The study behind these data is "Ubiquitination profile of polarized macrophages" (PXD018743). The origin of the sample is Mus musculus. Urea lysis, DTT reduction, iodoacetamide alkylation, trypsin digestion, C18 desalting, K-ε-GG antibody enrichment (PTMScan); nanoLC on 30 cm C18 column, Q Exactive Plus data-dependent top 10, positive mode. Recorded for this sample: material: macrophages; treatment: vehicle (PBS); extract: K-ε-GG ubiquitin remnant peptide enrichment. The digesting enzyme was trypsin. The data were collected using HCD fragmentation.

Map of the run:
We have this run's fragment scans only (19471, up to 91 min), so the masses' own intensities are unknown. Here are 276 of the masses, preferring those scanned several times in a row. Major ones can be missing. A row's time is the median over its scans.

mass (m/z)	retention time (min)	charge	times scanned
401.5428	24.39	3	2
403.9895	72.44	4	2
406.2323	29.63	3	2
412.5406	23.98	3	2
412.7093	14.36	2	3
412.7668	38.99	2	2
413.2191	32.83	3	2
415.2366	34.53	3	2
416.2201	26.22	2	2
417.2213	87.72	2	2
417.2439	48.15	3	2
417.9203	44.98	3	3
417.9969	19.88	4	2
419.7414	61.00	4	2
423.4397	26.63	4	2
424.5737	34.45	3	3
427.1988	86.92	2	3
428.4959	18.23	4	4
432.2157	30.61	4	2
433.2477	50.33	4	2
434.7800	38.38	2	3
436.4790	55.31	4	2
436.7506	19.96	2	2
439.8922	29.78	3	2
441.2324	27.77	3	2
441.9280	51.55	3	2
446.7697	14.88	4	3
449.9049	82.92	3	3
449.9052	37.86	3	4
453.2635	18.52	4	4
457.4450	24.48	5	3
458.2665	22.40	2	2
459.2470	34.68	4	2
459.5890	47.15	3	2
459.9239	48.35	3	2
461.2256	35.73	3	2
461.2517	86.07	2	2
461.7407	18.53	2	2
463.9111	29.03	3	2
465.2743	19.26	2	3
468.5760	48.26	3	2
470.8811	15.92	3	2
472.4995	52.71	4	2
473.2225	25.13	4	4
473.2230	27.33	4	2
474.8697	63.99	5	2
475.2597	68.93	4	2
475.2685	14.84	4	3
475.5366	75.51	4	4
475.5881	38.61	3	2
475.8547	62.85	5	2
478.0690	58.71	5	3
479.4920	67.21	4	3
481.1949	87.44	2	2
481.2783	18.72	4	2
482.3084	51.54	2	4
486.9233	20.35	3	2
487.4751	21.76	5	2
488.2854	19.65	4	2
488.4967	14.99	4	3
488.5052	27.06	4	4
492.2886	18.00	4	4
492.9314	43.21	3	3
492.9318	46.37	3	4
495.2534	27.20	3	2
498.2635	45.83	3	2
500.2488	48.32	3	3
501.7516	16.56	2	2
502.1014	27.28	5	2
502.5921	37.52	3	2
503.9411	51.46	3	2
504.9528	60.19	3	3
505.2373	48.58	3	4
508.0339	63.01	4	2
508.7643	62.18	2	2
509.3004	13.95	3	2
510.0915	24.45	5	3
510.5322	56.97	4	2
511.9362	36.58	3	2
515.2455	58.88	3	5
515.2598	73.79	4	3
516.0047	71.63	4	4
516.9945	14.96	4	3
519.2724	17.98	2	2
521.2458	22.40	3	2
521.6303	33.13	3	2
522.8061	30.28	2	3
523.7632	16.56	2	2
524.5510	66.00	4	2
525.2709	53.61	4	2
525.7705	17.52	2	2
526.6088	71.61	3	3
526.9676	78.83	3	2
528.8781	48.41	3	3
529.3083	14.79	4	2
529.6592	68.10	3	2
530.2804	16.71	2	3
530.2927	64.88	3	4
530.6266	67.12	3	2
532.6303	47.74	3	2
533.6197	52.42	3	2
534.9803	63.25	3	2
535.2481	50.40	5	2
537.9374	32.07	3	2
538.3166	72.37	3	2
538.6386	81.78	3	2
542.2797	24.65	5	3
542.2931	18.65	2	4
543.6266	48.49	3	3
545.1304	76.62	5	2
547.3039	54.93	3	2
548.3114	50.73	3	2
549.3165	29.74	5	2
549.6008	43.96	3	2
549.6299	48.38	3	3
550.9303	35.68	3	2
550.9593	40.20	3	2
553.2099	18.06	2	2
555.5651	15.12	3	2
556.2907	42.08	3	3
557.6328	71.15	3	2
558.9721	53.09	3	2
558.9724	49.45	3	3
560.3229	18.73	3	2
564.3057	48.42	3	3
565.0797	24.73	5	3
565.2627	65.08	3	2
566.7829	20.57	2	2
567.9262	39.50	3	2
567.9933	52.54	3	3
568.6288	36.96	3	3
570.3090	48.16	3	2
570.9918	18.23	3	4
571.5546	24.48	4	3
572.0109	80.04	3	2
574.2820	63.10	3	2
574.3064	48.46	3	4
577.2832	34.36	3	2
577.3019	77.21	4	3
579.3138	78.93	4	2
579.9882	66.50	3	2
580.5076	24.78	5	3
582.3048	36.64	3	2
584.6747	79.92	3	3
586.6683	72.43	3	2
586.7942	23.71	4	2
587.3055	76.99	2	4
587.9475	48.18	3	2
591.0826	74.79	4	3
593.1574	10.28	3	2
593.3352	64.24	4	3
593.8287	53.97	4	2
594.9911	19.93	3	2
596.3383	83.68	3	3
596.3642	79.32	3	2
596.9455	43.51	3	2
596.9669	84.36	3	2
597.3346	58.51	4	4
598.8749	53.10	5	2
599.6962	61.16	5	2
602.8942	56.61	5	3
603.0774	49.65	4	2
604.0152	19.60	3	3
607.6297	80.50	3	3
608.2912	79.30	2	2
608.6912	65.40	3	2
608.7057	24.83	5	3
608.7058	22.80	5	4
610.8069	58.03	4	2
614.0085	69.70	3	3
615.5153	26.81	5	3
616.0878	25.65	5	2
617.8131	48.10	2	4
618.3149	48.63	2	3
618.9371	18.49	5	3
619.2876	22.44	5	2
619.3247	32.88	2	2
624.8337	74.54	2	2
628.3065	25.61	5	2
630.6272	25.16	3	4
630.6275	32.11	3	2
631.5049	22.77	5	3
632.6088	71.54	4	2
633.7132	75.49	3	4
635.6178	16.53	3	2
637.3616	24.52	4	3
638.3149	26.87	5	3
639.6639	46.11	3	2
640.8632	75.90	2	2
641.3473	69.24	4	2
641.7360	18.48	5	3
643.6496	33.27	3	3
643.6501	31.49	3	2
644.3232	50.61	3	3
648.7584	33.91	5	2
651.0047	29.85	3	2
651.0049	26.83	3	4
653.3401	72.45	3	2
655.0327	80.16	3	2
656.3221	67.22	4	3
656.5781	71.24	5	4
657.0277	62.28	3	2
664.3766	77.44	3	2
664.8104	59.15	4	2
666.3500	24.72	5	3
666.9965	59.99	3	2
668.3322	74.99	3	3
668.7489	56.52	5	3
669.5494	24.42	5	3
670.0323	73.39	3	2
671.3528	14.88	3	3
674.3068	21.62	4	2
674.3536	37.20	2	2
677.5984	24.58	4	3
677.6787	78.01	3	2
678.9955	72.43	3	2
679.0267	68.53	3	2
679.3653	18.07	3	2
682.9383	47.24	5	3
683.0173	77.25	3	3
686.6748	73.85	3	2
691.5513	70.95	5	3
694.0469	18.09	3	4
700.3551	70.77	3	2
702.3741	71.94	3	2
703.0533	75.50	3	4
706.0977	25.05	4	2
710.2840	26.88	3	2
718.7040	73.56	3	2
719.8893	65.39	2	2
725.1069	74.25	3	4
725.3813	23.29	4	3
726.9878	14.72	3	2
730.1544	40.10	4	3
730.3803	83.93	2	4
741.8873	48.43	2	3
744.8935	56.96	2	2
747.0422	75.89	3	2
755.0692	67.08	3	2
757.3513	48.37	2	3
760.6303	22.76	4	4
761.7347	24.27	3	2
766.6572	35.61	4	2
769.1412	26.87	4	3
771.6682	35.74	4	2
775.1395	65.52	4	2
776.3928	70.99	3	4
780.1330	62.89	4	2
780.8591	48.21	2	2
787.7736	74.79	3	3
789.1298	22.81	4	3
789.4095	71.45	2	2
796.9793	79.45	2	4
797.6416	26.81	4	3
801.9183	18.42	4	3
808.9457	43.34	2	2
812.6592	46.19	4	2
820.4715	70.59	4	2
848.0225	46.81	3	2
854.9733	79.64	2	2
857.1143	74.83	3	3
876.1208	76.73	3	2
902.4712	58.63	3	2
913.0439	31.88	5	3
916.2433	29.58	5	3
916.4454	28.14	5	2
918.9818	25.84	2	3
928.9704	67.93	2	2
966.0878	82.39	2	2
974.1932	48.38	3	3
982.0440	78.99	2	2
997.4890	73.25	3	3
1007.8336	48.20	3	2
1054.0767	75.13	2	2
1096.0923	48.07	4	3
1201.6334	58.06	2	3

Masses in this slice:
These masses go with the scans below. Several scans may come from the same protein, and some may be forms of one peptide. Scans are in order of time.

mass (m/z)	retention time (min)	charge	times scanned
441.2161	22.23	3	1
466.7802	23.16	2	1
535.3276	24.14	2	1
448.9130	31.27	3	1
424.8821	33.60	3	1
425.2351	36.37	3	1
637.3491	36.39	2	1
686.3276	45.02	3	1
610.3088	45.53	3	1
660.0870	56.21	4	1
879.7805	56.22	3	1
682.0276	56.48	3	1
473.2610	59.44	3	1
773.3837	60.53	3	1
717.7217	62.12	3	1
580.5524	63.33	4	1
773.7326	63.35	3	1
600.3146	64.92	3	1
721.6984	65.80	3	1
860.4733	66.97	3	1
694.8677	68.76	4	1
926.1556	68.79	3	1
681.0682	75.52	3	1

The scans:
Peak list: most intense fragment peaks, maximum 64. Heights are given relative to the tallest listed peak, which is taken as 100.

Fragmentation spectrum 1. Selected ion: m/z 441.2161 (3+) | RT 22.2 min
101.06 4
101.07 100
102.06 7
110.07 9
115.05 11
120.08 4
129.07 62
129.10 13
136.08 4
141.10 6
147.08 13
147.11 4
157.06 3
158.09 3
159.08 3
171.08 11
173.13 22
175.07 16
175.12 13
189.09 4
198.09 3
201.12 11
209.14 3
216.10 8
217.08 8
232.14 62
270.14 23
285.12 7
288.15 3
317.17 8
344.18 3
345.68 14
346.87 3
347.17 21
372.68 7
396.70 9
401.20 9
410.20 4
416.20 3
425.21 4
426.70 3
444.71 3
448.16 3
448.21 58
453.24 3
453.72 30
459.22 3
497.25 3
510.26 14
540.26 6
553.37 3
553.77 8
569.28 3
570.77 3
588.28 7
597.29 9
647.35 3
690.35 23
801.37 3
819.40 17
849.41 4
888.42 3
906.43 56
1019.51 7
Fragment assignments:
175.12 → y1
232.14 → y2
347.17 → y3
448.21 → y4
690.35 → y5
345.68 → y5^2
819.40 → y6
410.20 → y6^2
906.43 → y7
453.72 → y7^2
1019.51 → y8
510.26 → y8^2
553.77 → y9^2
597.29 → y10^2
129.07 → b2
216.10 → b3
158.09 → y1-NH3
401.20 → y6-H2O^2
888.42 → y7-H2O
444.71 → y7-H2O^2
588.28 → y10-H2O^2
198.09 → b3-H2O
285.12 → b4-H2O
101.07 → a2
147.08 → SS-CO internal
157.06 → SS-H2O internal
159.08 → AS internal
173.13 → SL-CO internal
175.07 → SS internal
189.09 → SE-CO internal
201.12 → SL internal
217.08 → SE internal
270.14 → SSL-H2O internal
288.15 → SSL internal
459.22 → SEK(+114.04) internal
102.06 → E immonium
Peptide: GASSLSEK(+114.04)TDGR
Certainty: 0.99

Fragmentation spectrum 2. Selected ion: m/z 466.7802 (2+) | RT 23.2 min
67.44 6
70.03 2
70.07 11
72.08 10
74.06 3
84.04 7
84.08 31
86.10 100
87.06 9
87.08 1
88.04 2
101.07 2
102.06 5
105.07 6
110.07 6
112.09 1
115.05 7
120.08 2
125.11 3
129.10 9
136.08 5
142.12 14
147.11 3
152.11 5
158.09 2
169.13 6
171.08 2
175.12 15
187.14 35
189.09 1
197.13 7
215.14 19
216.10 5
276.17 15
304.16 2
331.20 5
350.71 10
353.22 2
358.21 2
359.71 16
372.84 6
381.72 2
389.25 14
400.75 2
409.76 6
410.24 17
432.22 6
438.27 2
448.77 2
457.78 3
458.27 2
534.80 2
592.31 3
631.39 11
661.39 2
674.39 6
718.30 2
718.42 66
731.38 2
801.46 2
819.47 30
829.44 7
Fragment assignments:
175.12 → y1
276.17 → y2
389.25 → y3
631.39 → y4
718.42 → y5
359.71 → y5^2
819.47 → y6
410.24 → y6^2
215.14 → b2
158.09 → y1-NH3
350.71 → y5-H2O^2
801.46 → y6-H2O
197.13 → b2-H2O
187.14 → a2
457.78 → parent-H2O^2
171.08 → TS-H2O internal
189.09 → TS internal
74.06 → T immonium
86.10 → L/I immonium
112.09 → R-NH3 immonium
Peptide: LTSK(+114.04)LTR
Certainty: 0.99

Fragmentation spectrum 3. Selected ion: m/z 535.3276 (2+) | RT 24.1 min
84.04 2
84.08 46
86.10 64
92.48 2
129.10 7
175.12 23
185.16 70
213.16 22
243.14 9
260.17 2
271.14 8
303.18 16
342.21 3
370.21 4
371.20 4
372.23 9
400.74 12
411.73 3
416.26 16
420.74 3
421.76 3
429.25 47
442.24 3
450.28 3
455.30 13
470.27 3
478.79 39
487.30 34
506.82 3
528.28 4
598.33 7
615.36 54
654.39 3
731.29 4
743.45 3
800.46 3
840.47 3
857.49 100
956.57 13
Fragment assignments:
175.12 → y1
303.18 → y2
416.26 → y3
487.30 → y4
615.36 → y5
857.49 → y6
429.25 → y6^2
956.57 → y7
478.79 → y7^2
213.16 → b2
455.30 → b3
654.39 → b5
470.27 → y4-NH3
598.33 → y5-NH3
840.47 → y6-NH3
420.74 → y6-NH3^2
185.16 → a2
342.21 → VK(+114.04) internal
371.20 → K(+114.04)Q internal
442.24 → K(+114.04)QA internal
84.04 → Q-NH3 immonium
86.10 → L/I immonium
Peptide: IVK(+114.04)QALQR
Certainty: 0.99

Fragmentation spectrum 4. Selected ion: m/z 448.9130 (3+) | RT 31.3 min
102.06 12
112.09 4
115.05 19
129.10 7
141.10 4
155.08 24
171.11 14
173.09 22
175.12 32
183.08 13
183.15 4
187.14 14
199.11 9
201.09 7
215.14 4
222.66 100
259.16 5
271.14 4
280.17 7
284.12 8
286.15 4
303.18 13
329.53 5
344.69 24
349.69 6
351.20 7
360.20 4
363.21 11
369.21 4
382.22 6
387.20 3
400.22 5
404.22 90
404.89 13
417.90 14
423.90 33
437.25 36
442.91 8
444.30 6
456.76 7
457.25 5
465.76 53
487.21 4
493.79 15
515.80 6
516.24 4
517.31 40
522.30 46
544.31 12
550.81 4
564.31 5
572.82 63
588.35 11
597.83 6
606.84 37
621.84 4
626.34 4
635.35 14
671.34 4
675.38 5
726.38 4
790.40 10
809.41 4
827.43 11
Fragment assignments:
175.12 → y1
444.30 → y3
222.66 → y3^2
280.17 → y4^2
344.69 → y5^2
465.76 → y6^2
522.30 → y7^2
572.82 → y8^2
382.22 → y8^3
201.09 → b2
671.34 → y5-NH3
564.31 → y8-NH3^2
183.08 → b2-H2O
284.12 → b3-H2O
102.06 → a1
173.09 → a2
442.91 → parent-H2O^3
187.14 → TL-CO internal
215.14 → TL internal
487.21 → K(+114.04)ED internal
112.09 → R-NH3 immonium
Peptide: EATLK(+114.04)EDLRR
Certainty: 0.99

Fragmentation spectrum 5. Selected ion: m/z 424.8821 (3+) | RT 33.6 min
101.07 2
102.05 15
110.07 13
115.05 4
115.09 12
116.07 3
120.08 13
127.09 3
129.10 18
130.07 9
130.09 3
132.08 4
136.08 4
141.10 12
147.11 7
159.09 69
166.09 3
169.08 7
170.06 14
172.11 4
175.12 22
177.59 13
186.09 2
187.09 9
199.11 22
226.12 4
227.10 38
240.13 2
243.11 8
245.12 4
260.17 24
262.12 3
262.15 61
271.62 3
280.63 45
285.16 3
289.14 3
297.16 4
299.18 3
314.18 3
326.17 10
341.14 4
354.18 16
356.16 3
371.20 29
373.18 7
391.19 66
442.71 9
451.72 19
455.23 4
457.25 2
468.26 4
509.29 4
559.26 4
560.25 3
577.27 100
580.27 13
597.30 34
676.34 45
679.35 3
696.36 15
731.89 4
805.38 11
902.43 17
Fragment assignments:
175.12 → y1
262.15 → y2
391.19 → y3
577.27 → y4
289.14 → y4^2
676.34 → y5
805.38 → y6
902.43 → y7
451.72 → y7^2
371.20 → b2
468.26 → b3
597.30 → b4
696.36 → b5
245.12 → y2-NH3
373.18 → y3-H2O
559.26 → y4-H2O
560.25 → y4-NH3
280.63 → y4-NH3^2
442.71 → y7-H2O^2
354.18 → b2-NH3
177.59 → b2-NH3^2
226.12 → b3-NH3^2
580.27 → b4-NH3
679.35 → b5-NH3
199.11 → PE-CO internal
227.10 → PE internal
326.17 → PEV internal
101.07 → Q immonium
102.05 → E immonium
159.09 → W immonium
Peptide: K(+114.04)QPEVWESR
Certainty: 0.99

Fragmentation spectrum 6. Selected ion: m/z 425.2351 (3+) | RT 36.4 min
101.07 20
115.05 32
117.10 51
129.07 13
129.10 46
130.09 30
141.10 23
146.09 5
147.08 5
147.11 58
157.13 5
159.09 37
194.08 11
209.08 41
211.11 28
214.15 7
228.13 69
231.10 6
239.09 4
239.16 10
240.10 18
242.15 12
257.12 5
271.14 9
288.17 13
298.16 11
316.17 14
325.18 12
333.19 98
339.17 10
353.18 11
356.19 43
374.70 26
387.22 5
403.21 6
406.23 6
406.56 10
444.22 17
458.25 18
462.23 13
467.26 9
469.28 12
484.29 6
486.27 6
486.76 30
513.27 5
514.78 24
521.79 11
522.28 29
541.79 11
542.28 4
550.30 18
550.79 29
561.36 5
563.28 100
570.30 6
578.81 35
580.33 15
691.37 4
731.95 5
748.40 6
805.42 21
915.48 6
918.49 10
Fragment assignments:
147.11 → y1
333.19 → y2
462.23 → y3
563.28 → y4
805.42 → y5
403.21 → y5^2
918.49 → y6
228.13 → b2
356.19 → b3
469.28 → b4
129.10 → y1-H2O
130.09 → y1-NH3
316.17 → y2-NH3
444.22 → y3-H2O
514.78 → y7-H2O^2
578.81 → y8-H2O^2
211.11 → b2-NH3
339.17 → b3-NH3
214.15 → QL-CO internal
231.10 → TE internal
242.15 → QL internal
257.12 → QQ internal
484.29 → QLK(+114.04) internal
101.07 → Q immonium
159.09 → W immonium
Peptide: VQQLK(+114.04)TEWK
Certainty: 0.99

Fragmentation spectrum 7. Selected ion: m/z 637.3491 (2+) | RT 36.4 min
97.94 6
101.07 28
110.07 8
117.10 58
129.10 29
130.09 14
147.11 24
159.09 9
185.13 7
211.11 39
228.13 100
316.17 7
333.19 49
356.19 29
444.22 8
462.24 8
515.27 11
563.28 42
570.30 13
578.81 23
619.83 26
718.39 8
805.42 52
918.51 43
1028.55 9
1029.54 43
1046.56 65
The same neutral mass as scan 6, in a different charge state and at about the same time. Shared peaks include that scan's b2, b3, y1, y2, y3, y4, y5 and y6.
Fragment assignments:
147.11 → y1
333.19 → y2
462.24 → y3
563.28 → y4
805.42 → y5
918.51 → y6
1046.56 → y7
228.13 → b2
356.19 → b3
129.10 → y1-H2O
130.09 → y1-NH3
316.17 → y2-NH3
444.22 → y3-H2O
1028.55 → y7-H2O
1029.54 → y7-NH3
515.27 → y7-NH3^2
578.81 → y8-H2O^2
211.11 → b2-NH3
101.07 → Q immonium
159.09 → W immonium
Peptide: VQQLK(+114.04)TEWK
Certainty: 0.99

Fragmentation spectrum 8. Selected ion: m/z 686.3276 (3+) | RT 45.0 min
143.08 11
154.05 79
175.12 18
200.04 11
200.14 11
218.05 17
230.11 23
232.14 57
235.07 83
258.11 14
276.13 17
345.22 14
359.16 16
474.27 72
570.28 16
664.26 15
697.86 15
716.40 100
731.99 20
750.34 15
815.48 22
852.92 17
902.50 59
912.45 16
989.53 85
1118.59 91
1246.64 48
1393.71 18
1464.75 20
Fragment assignments:
175.12 → y1
232.14 → y2
345.22 → y3
474.27 → y4
716.40 → y5
815.48 → y6
902.50 → y7
989.53 → y8
1118.59 → y9
1246.64 → y10
1393.71 → y11
1464.75 → y12
235.07 → b2
664.26 → b6
852.92 → y14-NH3^2
230.11 → TQ internal
258.11 → QE internal
276.13 → FQ internal
359.16 → TQE internal
Peptide: SM(+15.99)TQEAFQESSVK(+114.04)ELGR
Certainty: 0.99

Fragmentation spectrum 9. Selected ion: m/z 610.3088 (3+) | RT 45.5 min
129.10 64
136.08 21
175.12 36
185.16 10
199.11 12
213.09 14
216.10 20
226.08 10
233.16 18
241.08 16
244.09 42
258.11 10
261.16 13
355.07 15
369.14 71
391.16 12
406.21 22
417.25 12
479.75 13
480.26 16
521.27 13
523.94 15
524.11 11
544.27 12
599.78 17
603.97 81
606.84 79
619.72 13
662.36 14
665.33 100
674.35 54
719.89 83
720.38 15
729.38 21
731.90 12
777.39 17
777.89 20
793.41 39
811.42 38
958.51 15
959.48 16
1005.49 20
Fragment assignments:
175.12 → y1
417.25 → y2
674.35 → y4
811.42 → y5
406.21 → y5^2
479.75 → y6^2
544.27 → y7^2
665.33 → y9^2
258.11 → b2
793.41 → y5-H2O
599.78 → y8-H2O^2
777.39 → y11-NH3^2
241.08 → b2-NH3
369.14 → b3-NH3
603.97 → parent-H2O^3
777.89 → y11-NH3^2 M+1
Peptide: QEQLLEEFHQEK(+114.04)R picked at isotope +1
Certainty: 0.90

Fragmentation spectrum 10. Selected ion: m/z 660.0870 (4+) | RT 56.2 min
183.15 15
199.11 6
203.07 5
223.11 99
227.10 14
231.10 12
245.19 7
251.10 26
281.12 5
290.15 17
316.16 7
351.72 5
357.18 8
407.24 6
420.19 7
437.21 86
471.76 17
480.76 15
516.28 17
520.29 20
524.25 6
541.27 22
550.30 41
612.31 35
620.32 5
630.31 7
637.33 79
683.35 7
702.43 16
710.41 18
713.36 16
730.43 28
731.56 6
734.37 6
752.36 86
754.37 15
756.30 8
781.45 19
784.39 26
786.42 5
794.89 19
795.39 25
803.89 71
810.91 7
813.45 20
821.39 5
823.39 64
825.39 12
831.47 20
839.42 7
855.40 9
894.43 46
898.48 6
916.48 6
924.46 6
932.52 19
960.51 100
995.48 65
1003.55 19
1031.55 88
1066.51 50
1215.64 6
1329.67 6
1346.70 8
Fragment assignments:
290.15 → y2
437.21 → y3
550.30 → y4
637.33 → y5
752.36 → y6
823.39 → y7
894.43 → y8
995.48 → y9
1066.51 → y10
803.89 → y14^2
839.42 → y15^2
251.10 → b2
520.29 → b4
730.43 → b6
831.47 → b7
960.51 → b8
480.76 → b8^2
1031.55 → b9
516.28 → b9^2
1215.64 → b11
1329.67 → b12
786.42 → b13^2
420.19 → y3-NH3
794.89 → y14-H2O^2
795.39 → y14-NH3^2
813.45 → b7-H2O
407.24 → b7-H2O^2
471.76 → b8-H2O^2
223.11 → a2
702.43 → a6
932.52 → a8
1003.55 → a9
203.07 → DS internal
231.10 → TE internal
541.27 → PSNK(+114.04) internal
612.31 → PSNK(+114.04)A internal
Peptide: SYLRPITEAPSNK(+114.04)ATAADSLFDR
Certainty: 0.99

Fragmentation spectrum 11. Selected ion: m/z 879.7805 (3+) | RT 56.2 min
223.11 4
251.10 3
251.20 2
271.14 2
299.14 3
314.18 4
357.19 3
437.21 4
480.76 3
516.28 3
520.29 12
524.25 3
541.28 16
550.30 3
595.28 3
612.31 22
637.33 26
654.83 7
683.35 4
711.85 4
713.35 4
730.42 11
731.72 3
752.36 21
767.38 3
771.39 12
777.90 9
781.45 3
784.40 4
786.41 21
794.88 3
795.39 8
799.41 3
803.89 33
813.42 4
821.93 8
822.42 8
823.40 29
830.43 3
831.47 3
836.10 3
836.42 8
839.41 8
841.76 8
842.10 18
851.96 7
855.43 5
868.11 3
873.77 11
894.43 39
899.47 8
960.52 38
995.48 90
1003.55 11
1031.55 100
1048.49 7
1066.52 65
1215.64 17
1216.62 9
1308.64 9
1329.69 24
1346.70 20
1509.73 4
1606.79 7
Same neutral mass as scan 10, in a different charge state and at about the same time. Recurring here: scan 10's y5, y6, y7, y8, y9, y10, y14^2 and y15^2.
Fragment assignments:
437.21 → y3
550.30 → y4
637.33 → y5
752.36 → y6
823.40 → y7
894.43 → y8
995.48 → y9
1066.52 → y10
1308.64 → y11
654.83 → y11^2
711.85 → y12^2
1509.73 → y13
1606.79 → y14
803.89 → y14^2
839.41 → y15^2
251.10 → b2
520.29 → b4
730.42 → b6
831.47 → b7
960.52 → b8
480.76 → b8^2
1031.55 → b9
516.28 → b9^2
1215.64 → b11
1329.69 → b12
786.41 → b13^2
821.93 → b14^2
794.88 → y14-H2O^2
795.39 → y14-NH3^2
777.90 → b13-NH3^2
813.42 → b14-NH3^2
899.47 → b16-NH3^2
223.11 → a2
1003.55 → a9
873.77 → parent-H2O^3
299.14 → PSN internal
314.18 → K(+114.04)A internal
357.19 → NK(+114.04) internal
541.28 → PSNK(+114.04) internal
612.31 → PSNK(+114.04)A internal
713.35 → PSNK(+114.04)AT internal
Peptide: SYLRPITEAPSNK(+114.04)ATAADSLFDR
Certainty: 0.99

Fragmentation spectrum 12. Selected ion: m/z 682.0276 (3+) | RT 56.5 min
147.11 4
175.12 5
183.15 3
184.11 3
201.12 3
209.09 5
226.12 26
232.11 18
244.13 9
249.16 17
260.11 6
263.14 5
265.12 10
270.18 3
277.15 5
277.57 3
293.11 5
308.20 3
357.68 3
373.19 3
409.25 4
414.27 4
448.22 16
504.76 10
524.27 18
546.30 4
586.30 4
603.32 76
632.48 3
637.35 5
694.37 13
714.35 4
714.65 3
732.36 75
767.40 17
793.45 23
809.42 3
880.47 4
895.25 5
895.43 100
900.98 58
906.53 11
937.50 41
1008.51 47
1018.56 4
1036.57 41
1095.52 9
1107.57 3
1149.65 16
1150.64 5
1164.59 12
Fragment assignments:
175.12 → y1
546.30 → y3
603.32 → y4
732.36 → y5
895.43 → y6
448.22 → y6^2
1008.51 → y7
504.76 → y7^2
1107.57 → y8
1164.59 → y9
900.98 → y15^2
244.13 → b2
767.40 → b7
880.47 → b8
937.50 → b9
1036.57 → b10
1149.65 → b11
586.30 → y4-NH3
714.35 → y5-H2O
357.68 → y5-H2O^2
226.12 → b2-H2O
1018.56 → b10-H2O
249.16 → LY-CO internal
265.12 → YE-CO internal
270.18 → IGV internal
277.15 → LY internal
293.11 → YE internal
308.20 → PPL internal
409.25 → PPLT internal
524.27 → PPLTD internal
637.35 → PPLTDI internal
Peptide: DKPPLTDIGVLYEGK(+114.04)ER
Certainty: 0.99

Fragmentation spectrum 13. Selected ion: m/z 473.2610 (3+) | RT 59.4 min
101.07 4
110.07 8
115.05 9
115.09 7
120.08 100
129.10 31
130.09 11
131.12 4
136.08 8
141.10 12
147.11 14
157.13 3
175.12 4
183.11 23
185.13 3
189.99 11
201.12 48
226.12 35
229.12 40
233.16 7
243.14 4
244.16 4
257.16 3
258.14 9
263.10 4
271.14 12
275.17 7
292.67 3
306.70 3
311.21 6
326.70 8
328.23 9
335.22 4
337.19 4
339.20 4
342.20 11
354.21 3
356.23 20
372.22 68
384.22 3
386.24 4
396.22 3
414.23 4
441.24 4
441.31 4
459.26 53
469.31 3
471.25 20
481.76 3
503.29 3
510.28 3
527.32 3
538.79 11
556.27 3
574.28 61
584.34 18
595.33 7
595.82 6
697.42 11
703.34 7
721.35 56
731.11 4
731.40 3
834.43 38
Fragment assignments:
147.11 → y1
275.17 → y2
372.22 → y3
459.26 → y4
574.28 → y5
721.35 → y6
834.43 → y7
538.79 → y8^2
595.33 → y9^2
229.12 → b2
342.20 → b3
584.34 → b4
292.67 → b4^2
697.42 → b5
129.10 → y1-H2O
130.09 → y1-NH3
257.16 → y2-H2O
258.14 → y2-NH3
354.21 → y3-H2O
441.24 → y4-H2O
556.27 → y5-H2O
703.34 → y6-H2O
414.23 → b6-NH3^2
471.25 → b7-H2O^2
201.12 → a2
226.12 → PQ internal
263.10 → FD internal
328.23 → LK(+114.04)-CO internal
356.23 → LK(+114.04) internal
469.31 → LK(+114.04)L internal
101.07 → Q immonium
120.08 → F immonium
Peptide: LDLK(+114.04)LFDSPQK
Certainty: 0.99

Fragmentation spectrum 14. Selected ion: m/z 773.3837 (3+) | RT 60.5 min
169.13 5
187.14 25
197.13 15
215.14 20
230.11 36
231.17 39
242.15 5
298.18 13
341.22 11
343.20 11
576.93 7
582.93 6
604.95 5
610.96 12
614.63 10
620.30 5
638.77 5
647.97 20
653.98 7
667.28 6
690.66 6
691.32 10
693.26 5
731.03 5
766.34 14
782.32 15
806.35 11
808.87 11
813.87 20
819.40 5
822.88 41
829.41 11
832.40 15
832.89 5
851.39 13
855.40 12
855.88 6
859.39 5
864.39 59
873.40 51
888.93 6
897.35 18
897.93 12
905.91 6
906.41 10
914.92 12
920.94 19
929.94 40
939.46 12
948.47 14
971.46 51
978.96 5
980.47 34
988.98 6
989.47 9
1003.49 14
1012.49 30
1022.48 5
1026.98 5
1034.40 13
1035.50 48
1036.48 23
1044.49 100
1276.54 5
Fragment assignments:
231.17 → y2
667.28 → b5
782.32 → b6
897.35 → b7
1034.40 → b8
1276.54 → b9
638.77 → b9^2
766.34 → b12^2
822.88 → b13^2
873.40 → b14^2
929.94 → b15^2
980.47 → b16^2
1044.49 → b17^2
341.22 → y3-H2O
813.87 → b13-H2O^2
864.39 → b14-H2O^2
920.94 → b15-H2O^2
971.46 → b16-H2O^2
1035.50 → b17-H2O^2
187.14 → TI-CO internal
197.13 → TI-H2O internal
215.14 → TI internal
230.11 → TQ internal
242.15 → QI internal
343.20 → LTQ internal
Peptide: TM(+15.99)DRFDDHK(+114.04)GPTITLTQIV
Certainty: 0.99

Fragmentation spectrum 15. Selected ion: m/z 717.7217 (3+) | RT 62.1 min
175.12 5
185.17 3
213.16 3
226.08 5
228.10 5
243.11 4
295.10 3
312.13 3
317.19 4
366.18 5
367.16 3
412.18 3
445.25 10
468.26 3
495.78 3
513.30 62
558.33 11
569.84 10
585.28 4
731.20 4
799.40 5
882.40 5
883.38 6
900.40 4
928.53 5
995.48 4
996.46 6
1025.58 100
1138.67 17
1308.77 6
Fragment assignments:
175.12 → y1
317.19 → y3
445.25 → y4
558.33 → y5
928.53 → y7
1025.58 → y8
513.30 → y8^2
1138.67 → y9
569.84 → y9^2
1308.77 → y11
243.11 → b2
900.40 → b9
226.08 → b2-NH3
312.13 → b3-H2O
412.18 → b4-NH3
882.40 → b9-H2O
883.38 → b9-NH3
995.48 → b10-H2O
996.46 → b10-NH3
468.26 → PQK(+114.04) internal
Peptide: QNSVADEVGLLPQK(+114.04)IQAAR
Certainty: 0.99

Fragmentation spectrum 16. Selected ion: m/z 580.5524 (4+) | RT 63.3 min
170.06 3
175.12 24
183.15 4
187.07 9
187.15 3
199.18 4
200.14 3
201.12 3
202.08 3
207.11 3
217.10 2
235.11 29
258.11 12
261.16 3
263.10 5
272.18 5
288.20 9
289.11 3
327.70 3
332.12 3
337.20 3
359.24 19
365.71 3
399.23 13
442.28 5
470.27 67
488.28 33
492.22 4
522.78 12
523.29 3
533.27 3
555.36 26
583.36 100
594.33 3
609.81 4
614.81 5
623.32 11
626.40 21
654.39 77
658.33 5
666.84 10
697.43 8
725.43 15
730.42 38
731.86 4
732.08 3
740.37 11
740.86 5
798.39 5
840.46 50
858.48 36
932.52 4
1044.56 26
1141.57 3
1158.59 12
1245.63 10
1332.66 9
Fragment assignments:
175.12 → y1
288.20 → y2
359.24 → y3
488.28 → y4
730.42 → y5
365.71 → y5^2
858.48 → y6
1044.56 → y7
522.78 → y7^2
1158.59 → y8
1245.63 → y9
623.32 → y9^2
1332.66 → y10
666.84 → y10^2
740.37 → y11^2
399.23 → b3
470.27 → b4
583.36 → b5
654.39 → b6
327.70 → b6^2
725.43 → b7
840.46 → b8
1141.57 → y8-NH3
614.81 → y9-NH3^2
658.33 → y10-NH3^2
731.86 → y11-NH3^2
442.28 → a4
555.36 → a5
626.40 → a6
697.43 → a7
187.07 → AD internal
202.08 → SN internal
207.11 → FS-CO internal
217.10 → FS-H2O internal
235.11 → FS internal
258.11 → AAD internal
263.10 → DF internal
289.11 → SSN internal
Peptide: RLEALAADFSSNWQK(+114.04)EAIR
Certainty: 0.99

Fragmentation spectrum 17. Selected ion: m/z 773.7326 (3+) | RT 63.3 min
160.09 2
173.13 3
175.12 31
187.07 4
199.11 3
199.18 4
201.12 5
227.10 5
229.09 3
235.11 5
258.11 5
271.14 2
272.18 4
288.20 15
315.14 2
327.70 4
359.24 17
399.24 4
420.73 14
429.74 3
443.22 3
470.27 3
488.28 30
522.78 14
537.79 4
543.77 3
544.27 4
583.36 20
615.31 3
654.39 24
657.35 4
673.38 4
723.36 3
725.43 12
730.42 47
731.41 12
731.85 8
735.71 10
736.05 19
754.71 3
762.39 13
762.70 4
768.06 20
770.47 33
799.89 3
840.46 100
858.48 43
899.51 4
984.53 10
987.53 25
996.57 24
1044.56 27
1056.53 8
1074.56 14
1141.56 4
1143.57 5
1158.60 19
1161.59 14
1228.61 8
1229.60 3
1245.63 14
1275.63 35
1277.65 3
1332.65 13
The same neutral mass as scan 16, in a different charge state and at about the same time. Shared peaks include scan 16's y4, y5, y6, y7, y7^2, y8, y9 and y10.
Fragment assignments:
175.12 → y1
288.20 → y2
359.24 → y3
488.28 → y4
730.42 → y5
858.48 → y6
429.74 → y6^2
1044.56 → y7
522.78 → y7^2
1158.60 → y8
1245.63 → y9
1332.65 → y10
399.24 → b3
470.27 → b4
583.36 → b5
654.39 → b6
327.70 → b6^2
725.43 → b7
840.46 → b8
420.73 → b8^2
987.53 → b9
1074.56 → b10
537.79 → b10^2
1161.59 → b11
1275.63 → b12
1141.56 → y8-NH3
1228.61 → y9-NH3
731.85 → y11-NH3^2
1056.53 → b10-H2O
1143.57 → b11-H2O
768.06 → parent-NH3^3
187.07 → AD internal
235.11 → FS internal
258.11 → AAD internal
315.14 → WQ internal
443.22 → K(+114.04)EA internal
Peptide: RLEALAADFSSNWQK(+114.04)EAIR
Certainty: 0.99

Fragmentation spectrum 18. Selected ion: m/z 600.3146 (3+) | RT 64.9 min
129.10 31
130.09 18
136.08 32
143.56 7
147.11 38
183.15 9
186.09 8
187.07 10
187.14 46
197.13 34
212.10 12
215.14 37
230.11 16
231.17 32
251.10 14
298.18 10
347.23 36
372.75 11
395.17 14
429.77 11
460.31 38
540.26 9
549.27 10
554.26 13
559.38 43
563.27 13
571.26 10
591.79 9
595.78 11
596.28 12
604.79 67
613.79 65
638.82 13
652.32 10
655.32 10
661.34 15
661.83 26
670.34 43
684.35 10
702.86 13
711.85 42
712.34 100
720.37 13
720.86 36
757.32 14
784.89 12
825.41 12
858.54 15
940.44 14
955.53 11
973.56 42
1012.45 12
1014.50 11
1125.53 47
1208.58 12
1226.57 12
Compared with scan 14, this peptide measures about 519.21 Da lighter. The peaks in common include scan 14's y2. Moved by the same mass, divided by the ion's charge: scan 14's b9 to 757.32 (b5 here), b13^2 to 563.27 (b9^2 here), b14^2 to 613.79 (b10^2 here), b15^2 to 670.34 (b11^2 here), b16^2 to 720.86 (b12^2 here).
Fragment assignments:
231.17 → y2
757.32 → b5
1012.45 → b8
1125.53 → b9
563.27 → b9^2
1226.57 → b10
613.79 → b10^2
670.34 → b11^2
720.86 → b12^2
784.89 → b13^2
554.26 → b9-H2O^2
1208.58 → b10-H2O
604.79 → b10-H2O^2
661.83 → b11-NH3^2
711.85 → b12-H2O^2
712.34 → b12-NH3^2
187.14 → TI-CO internal
197.13 → TI-H2O internal
212.10 → TQ-H2O internal
215.14 → TI internal
230.11 → TQ internal
Peptide: FDDHK(+114.04)GPTITLTQIV
Certainty: 0.99

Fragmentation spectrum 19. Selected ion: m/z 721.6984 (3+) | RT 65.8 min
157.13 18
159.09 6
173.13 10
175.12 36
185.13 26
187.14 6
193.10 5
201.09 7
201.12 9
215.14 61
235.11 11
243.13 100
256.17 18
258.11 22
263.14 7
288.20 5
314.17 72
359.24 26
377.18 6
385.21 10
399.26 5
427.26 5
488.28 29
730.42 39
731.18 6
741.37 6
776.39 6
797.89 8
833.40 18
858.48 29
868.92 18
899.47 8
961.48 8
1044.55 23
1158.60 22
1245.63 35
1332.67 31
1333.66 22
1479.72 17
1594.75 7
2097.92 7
Against scan 17, the neutral mass is about 156.10 Da lighter. Recurring here: scan 17's y3, y4, y5, y6, y7, y8, y9 and y10. Shifted by that mass: that scan's b3 to 243.13 (b2 here), b4 to 314.17 (b3 here), b5 to 427.26 (b4 here).
Fragment assignments:
175.12 → y1
288.20 → y2
359.24 → y3
488.28 → y4
730.42 → y5
858.48 → y6
1044.55 → y7
1158.60 → y8
1245.63 → y9
1332.67 → y10
1479.72 → y11
1594.75 → y12
797.89 → y12^2
833.40 → y13^2
868.92 → y14^2
243.13 → b2
314.17 → b3
427.26 → b4
215.14 → a2
399.26 → a4
157.13 → AL-CO internal
185.13 → AL internal
201.09 → EA internal
235.11 → FS internal
256.17 → ALA internal
258.11 → AAD internal
385.21 → EALA internal
159.09 → W immonium
Peptide: LEALAADFSSNWQK(+114.04)EAIR
Certainty: 0.99

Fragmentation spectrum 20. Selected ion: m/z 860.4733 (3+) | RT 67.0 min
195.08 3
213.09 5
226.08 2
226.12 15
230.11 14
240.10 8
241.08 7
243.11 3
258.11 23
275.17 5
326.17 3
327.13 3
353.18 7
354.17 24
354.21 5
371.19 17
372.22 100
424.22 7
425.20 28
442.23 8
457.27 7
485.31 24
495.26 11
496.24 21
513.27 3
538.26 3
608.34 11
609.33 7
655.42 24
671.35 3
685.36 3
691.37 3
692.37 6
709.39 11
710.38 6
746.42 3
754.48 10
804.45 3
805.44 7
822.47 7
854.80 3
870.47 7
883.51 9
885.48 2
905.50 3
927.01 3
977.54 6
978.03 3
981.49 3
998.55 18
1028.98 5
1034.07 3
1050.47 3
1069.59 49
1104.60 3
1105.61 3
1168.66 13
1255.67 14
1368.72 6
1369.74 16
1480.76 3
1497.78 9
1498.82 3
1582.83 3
Fragment assignments:
275.17 → y2
372.22 → y3
485.31 → y4
655.42 → y6
754.48 → y7
883.51 → y8
998.55 → y9
1069.59 → y10
1168.66 → y11
1255.67 → y12
1369.74 → y13
685.36 → y13^2
1497.78 → y14
870.47 → y15^2
927.01 → y16^2
977.54 → y17^2
1034.07 → y18^2
258.11 → b2
371.19 → b3
442.23 → b4
513.27 → b5
1104.60 → b20^2
354.21 → y3-H2O
1480.76 → y14-NH3
240.10 → b2-H2O
241.08 → b2-NH3
353.18 → b3-H2O
354.17 → b3-NH3
424.22 → b4-H2O
425.20 → b4-NH3
495.26 → b5-H2O
496.24 → b5-NH3
608.34 → b6-H2O
609.33 → b6-NH3
709.39 → b7-H2O
710.38 → b7-NH3
822.47 → b8-H2O
230.11 → a2
854.80 → parent-NH3^3
226.12 → PQ internal
243.11 → QN internal
457.27 → TLK(+114.04) internal
Peptide: QELAALTLK(+114.04)QNSVADEVGLLPQK
Certainty: 0.99

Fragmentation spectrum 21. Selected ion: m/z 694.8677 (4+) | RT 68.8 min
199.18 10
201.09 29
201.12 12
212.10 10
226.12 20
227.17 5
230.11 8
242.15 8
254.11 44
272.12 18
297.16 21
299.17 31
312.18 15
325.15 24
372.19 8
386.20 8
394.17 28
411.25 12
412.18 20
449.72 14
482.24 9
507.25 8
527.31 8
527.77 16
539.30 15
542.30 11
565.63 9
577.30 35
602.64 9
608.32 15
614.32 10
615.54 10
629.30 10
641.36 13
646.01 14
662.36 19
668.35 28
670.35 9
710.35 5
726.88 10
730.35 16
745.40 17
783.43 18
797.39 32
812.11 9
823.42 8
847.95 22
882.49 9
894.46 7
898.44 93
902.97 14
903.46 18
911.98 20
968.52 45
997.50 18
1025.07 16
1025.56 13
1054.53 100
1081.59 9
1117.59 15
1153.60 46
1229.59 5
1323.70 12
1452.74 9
Fragment assignments:
312.18 → y2
411.25 → y3
539.30 → y4
668.35 → y5
797.39 → y6
898.44 → y7
449.72 → y7^2
997.50 → y8
1054.53 → y9
527.77 → y9^2
1153.60 → y10
577.30 → y10^2
1323.70 → y12
662.36 → y12^2
1452.74 → y13
726.88 → y13^2
847.95 → y14^2
565.63 → y14^3
911.98 → y15^2
608.32 → y15^3
968.52 → y16^2
646.01 → y16^3
1117.59 → y19^2
745.40 → y19^3
812.11 → y21^3
201.09 → b2
272.12 → b3
902.97 → y15-H2O^2
903.46 → y15-NH3^2
254.11 → b3-H2O
325.15 → b4-H2O
412.18 → b5-H2O
710.35 → b8-H2O
823.42 → b9-H2O
199.18 → IL-CO internal
201.12 → SL internal
212.10 → AAS-H2O internal
227.17 → IL internal
230.11 → AAS internal
242.15 → QI internal
299.17 → LGQ internal
372.19 → K(+114.04)E internal
386.20 → SLGQ internal
542.30 → K(+114.04)EGI internal
Peptide: EAAASLGQILQK(+114.04)EGIVGVTEEQVHR
Certainty: 0.99

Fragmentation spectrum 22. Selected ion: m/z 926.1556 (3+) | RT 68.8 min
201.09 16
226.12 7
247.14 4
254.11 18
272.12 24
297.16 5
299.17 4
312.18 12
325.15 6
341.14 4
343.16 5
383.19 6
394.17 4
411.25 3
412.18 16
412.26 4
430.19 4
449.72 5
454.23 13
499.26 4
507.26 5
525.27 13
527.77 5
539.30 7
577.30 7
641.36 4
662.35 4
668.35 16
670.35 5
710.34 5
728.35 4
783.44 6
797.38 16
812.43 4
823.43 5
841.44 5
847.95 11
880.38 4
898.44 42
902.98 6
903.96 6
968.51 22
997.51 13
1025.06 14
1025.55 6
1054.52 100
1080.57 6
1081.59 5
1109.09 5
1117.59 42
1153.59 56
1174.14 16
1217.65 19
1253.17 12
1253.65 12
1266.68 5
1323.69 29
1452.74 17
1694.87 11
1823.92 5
The same neutral mass as scan 21, at another charge and at about the same time. The peaks in common include that scan's y10, y10^2, y12, y12^2, y13, y14^2, y16^2 and y19^2.
Fragment assignments:
312.18 → y2
411.25 → y3
539.30 → y4
668.35 → y5
797.38 → y6
898.44 → y7
449.72 → y7^2
997.51 → y8
499.26 → y8^2
1054.52 → y9
527.77 → y9^2
1153.59 → y10
577.30 → y10^2
1266.68 → y11
1323.69 → y12
662.35 → y12^2
1452.74 → y13
1694.87 → y14
847.95 → y14^2
968.51 → y16^2
1025.06 → y17^2
1117.59 → y19^2
1174.14 → y20^2
1217.65 → y21^2
1253.17 → y22^2
201.09 → b2
272.12 → b3
343.16 → b4
430.19 → b5
728.35 → b8
841.44 → b9
812.43 → b15^2
902.98 → y15-H2O^2
1080.57 → y18-NH3^2
1109.09 → y19-NH3^2
254.11 → b3-H2O
325.15 → b4-H2O
412.18 → b5-H2O
525.27 → b6-H2O
710.34 → b8-H2O
823.43 → b9-H2O
299.17 → LGQ internal
412.26 → LGQI internal
Peptide: EAAASLGQILQK(+114.04)EGIVGVTEEQVHR
Certainty: 0.99

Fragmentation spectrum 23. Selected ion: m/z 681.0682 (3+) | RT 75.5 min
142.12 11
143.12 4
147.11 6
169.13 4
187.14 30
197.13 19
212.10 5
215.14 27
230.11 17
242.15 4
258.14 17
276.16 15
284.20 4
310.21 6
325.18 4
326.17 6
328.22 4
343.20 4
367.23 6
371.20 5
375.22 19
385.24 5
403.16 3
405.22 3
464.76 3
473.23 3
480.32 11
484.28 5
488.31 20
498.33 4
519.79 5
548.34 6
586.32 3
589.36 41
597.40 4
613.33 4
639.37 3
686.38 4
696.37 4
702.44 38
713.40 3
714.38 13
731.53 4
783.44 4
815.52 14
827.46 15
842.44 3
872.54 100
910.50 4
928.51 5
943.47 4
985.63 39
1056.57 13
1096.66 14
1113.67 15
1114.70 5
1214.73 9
Fragment assignments:
147.11 → y1
276.16 → y2
375.22 → y3
488.31 → y4
589.36 → y5
702.44 → y6
815.52 → y7
872.54 → y8
985.63 → y9
1113.67 → y10
1214.73 → y11
215.14 → b2
586.32 → b4
714.38 → b5
827.46 → b6
928.51 → b7
464.76 → b7^2
1056.57 → b8
258.14 → y2-H2O
1096.66 → y10-NH3
548.34 → y10-H2O^2
197.13 → b2-H2O
326.17 → b3-H2O
696.37 → b5-H2O
910.50 → b7-H2O
519.79 → b8-H2O^2
187.14 → a2
686.38 → a5
212.10 → TQ-H2O internal
230.11 → TQ internal
242.15 → QL internal
284.20 → LGL internal
310.21 → LLT-H2O internal
328.22 → LLT internal
371.20 → K(+114.04)Q internal
385.24 → GLLT internal
473.23 → TEK(+114.04) internal
484.28 → K(+114.04)QL internal
613.33 → EK(+114.04)QL internal
Peptide: LTEK(+114.04)QLTQLGLLTLVEK
Certainty: 0.99

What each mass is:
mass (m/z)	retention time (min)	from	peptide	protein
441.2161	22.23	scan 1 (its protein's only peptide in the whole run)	GASSLSEK(+114.04)TDGR	Cep128 (rests on one peptide)
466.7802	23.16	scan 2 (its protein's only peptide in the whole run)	LTSK(+114.04)LTR	Mark3 (or a close relative) (rests on one peptide)
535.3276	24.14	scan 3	IVK(+114.04)QALQR	Sun2
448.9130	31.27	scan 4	EATLK(+114.04)EDLRR	Sun2
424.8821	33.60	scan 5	K(+114.04)QPEVWESR	Sun2
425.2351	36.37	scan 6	VQQLK(+114.04)TEWK	Sun2
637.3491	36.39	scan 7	VQQLK(+114.04)TEWK	Sun2
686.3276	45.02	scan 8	SM(+15.99)TQEAFQESSVK(+114.04)ELGR	Sun2
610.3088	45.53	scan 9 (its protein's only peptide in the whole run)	QEQLLEEFHQEK(+114.04)R picked at isotope +1	Cep128 (rests on one peptide)
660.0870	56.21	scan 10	SYLRPITEAPSNK(+114.04)ATAADSLFDR	Dennd4c
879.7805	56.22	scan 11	SYLRPITEAPSNK(+114.04)ATAADSLFDR	Dennd4c
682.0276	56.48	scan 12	DKPPLTDIGVLYEGK(+114.04)ER	Dennd4c
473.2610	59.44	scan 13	LDLK(+114.04)LFDSPQK	Dennd4c
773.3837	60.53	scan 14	TM(+15.99)DRFDDHK(+114.04)GPTITLTQIV	Atp6ap1
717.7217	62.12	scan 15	QNSVADEVGLLPQK(+114.04)IQAAR	Sun2
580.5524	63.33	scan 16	RLEALAADFSSNWQK(+114.04)EAIR	Sun2
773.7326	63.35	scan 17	RLEALAADFSSNWQK(+114.04)EAIR	Sun2
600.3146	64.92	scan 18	FDDHK(+114.04)GPTITLTQIV	Atp6ap1
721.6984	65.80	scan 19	LEALAADFSSNWQK(+114.04)EAIR	Sun2
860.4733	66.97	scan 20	QELAALTLK(+114.04)QNSVADEVGLLPQK	Sun2
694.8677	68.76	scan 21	EAAASLGQILQK(+114.04)EGIVGVTEEQVHR	Sun2
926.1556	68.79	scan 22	EAAASLGQILQK(+114.04)EGIVGVTEEQVHR	Sun2
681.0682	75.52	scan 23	LTEK(+114.04)QLTQLGLLTLVEK	Dennd4c

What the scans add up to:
- Scans 1 and 9: 2 peptides of Centrosomal protein of 128 kDa (Cep128, Q8BI22). These scans cover residues 922-934 and 986-997 of its 1102 residues.
- Scans 3, 4, 5, 6, 7, 8, 15, 16, 17, 19, 20, 21 and 22: 10 peptides of SUN domain-containing protein 2 (Sun2, Q8BJS4). These scans cover residues 270-278, 300-318, 354-363, 402-427, 437-464 and 520-552 of its 731 residues.
- Scans 10, 11, 12, 13 and 23: 4 peptides of DENN domain-containing protein 4C (Dennd4c, A6H8H2). These scans cover residues 94-110, 283-299, 578-600 and 713-723 of its 1906 residues.
- Scans 14 and 18: 2 peptides of V-type proton ATPase subunit S1 (Atp6ap1, Q9R1Q9). These scans cover residues 445-463 of its 463 residues.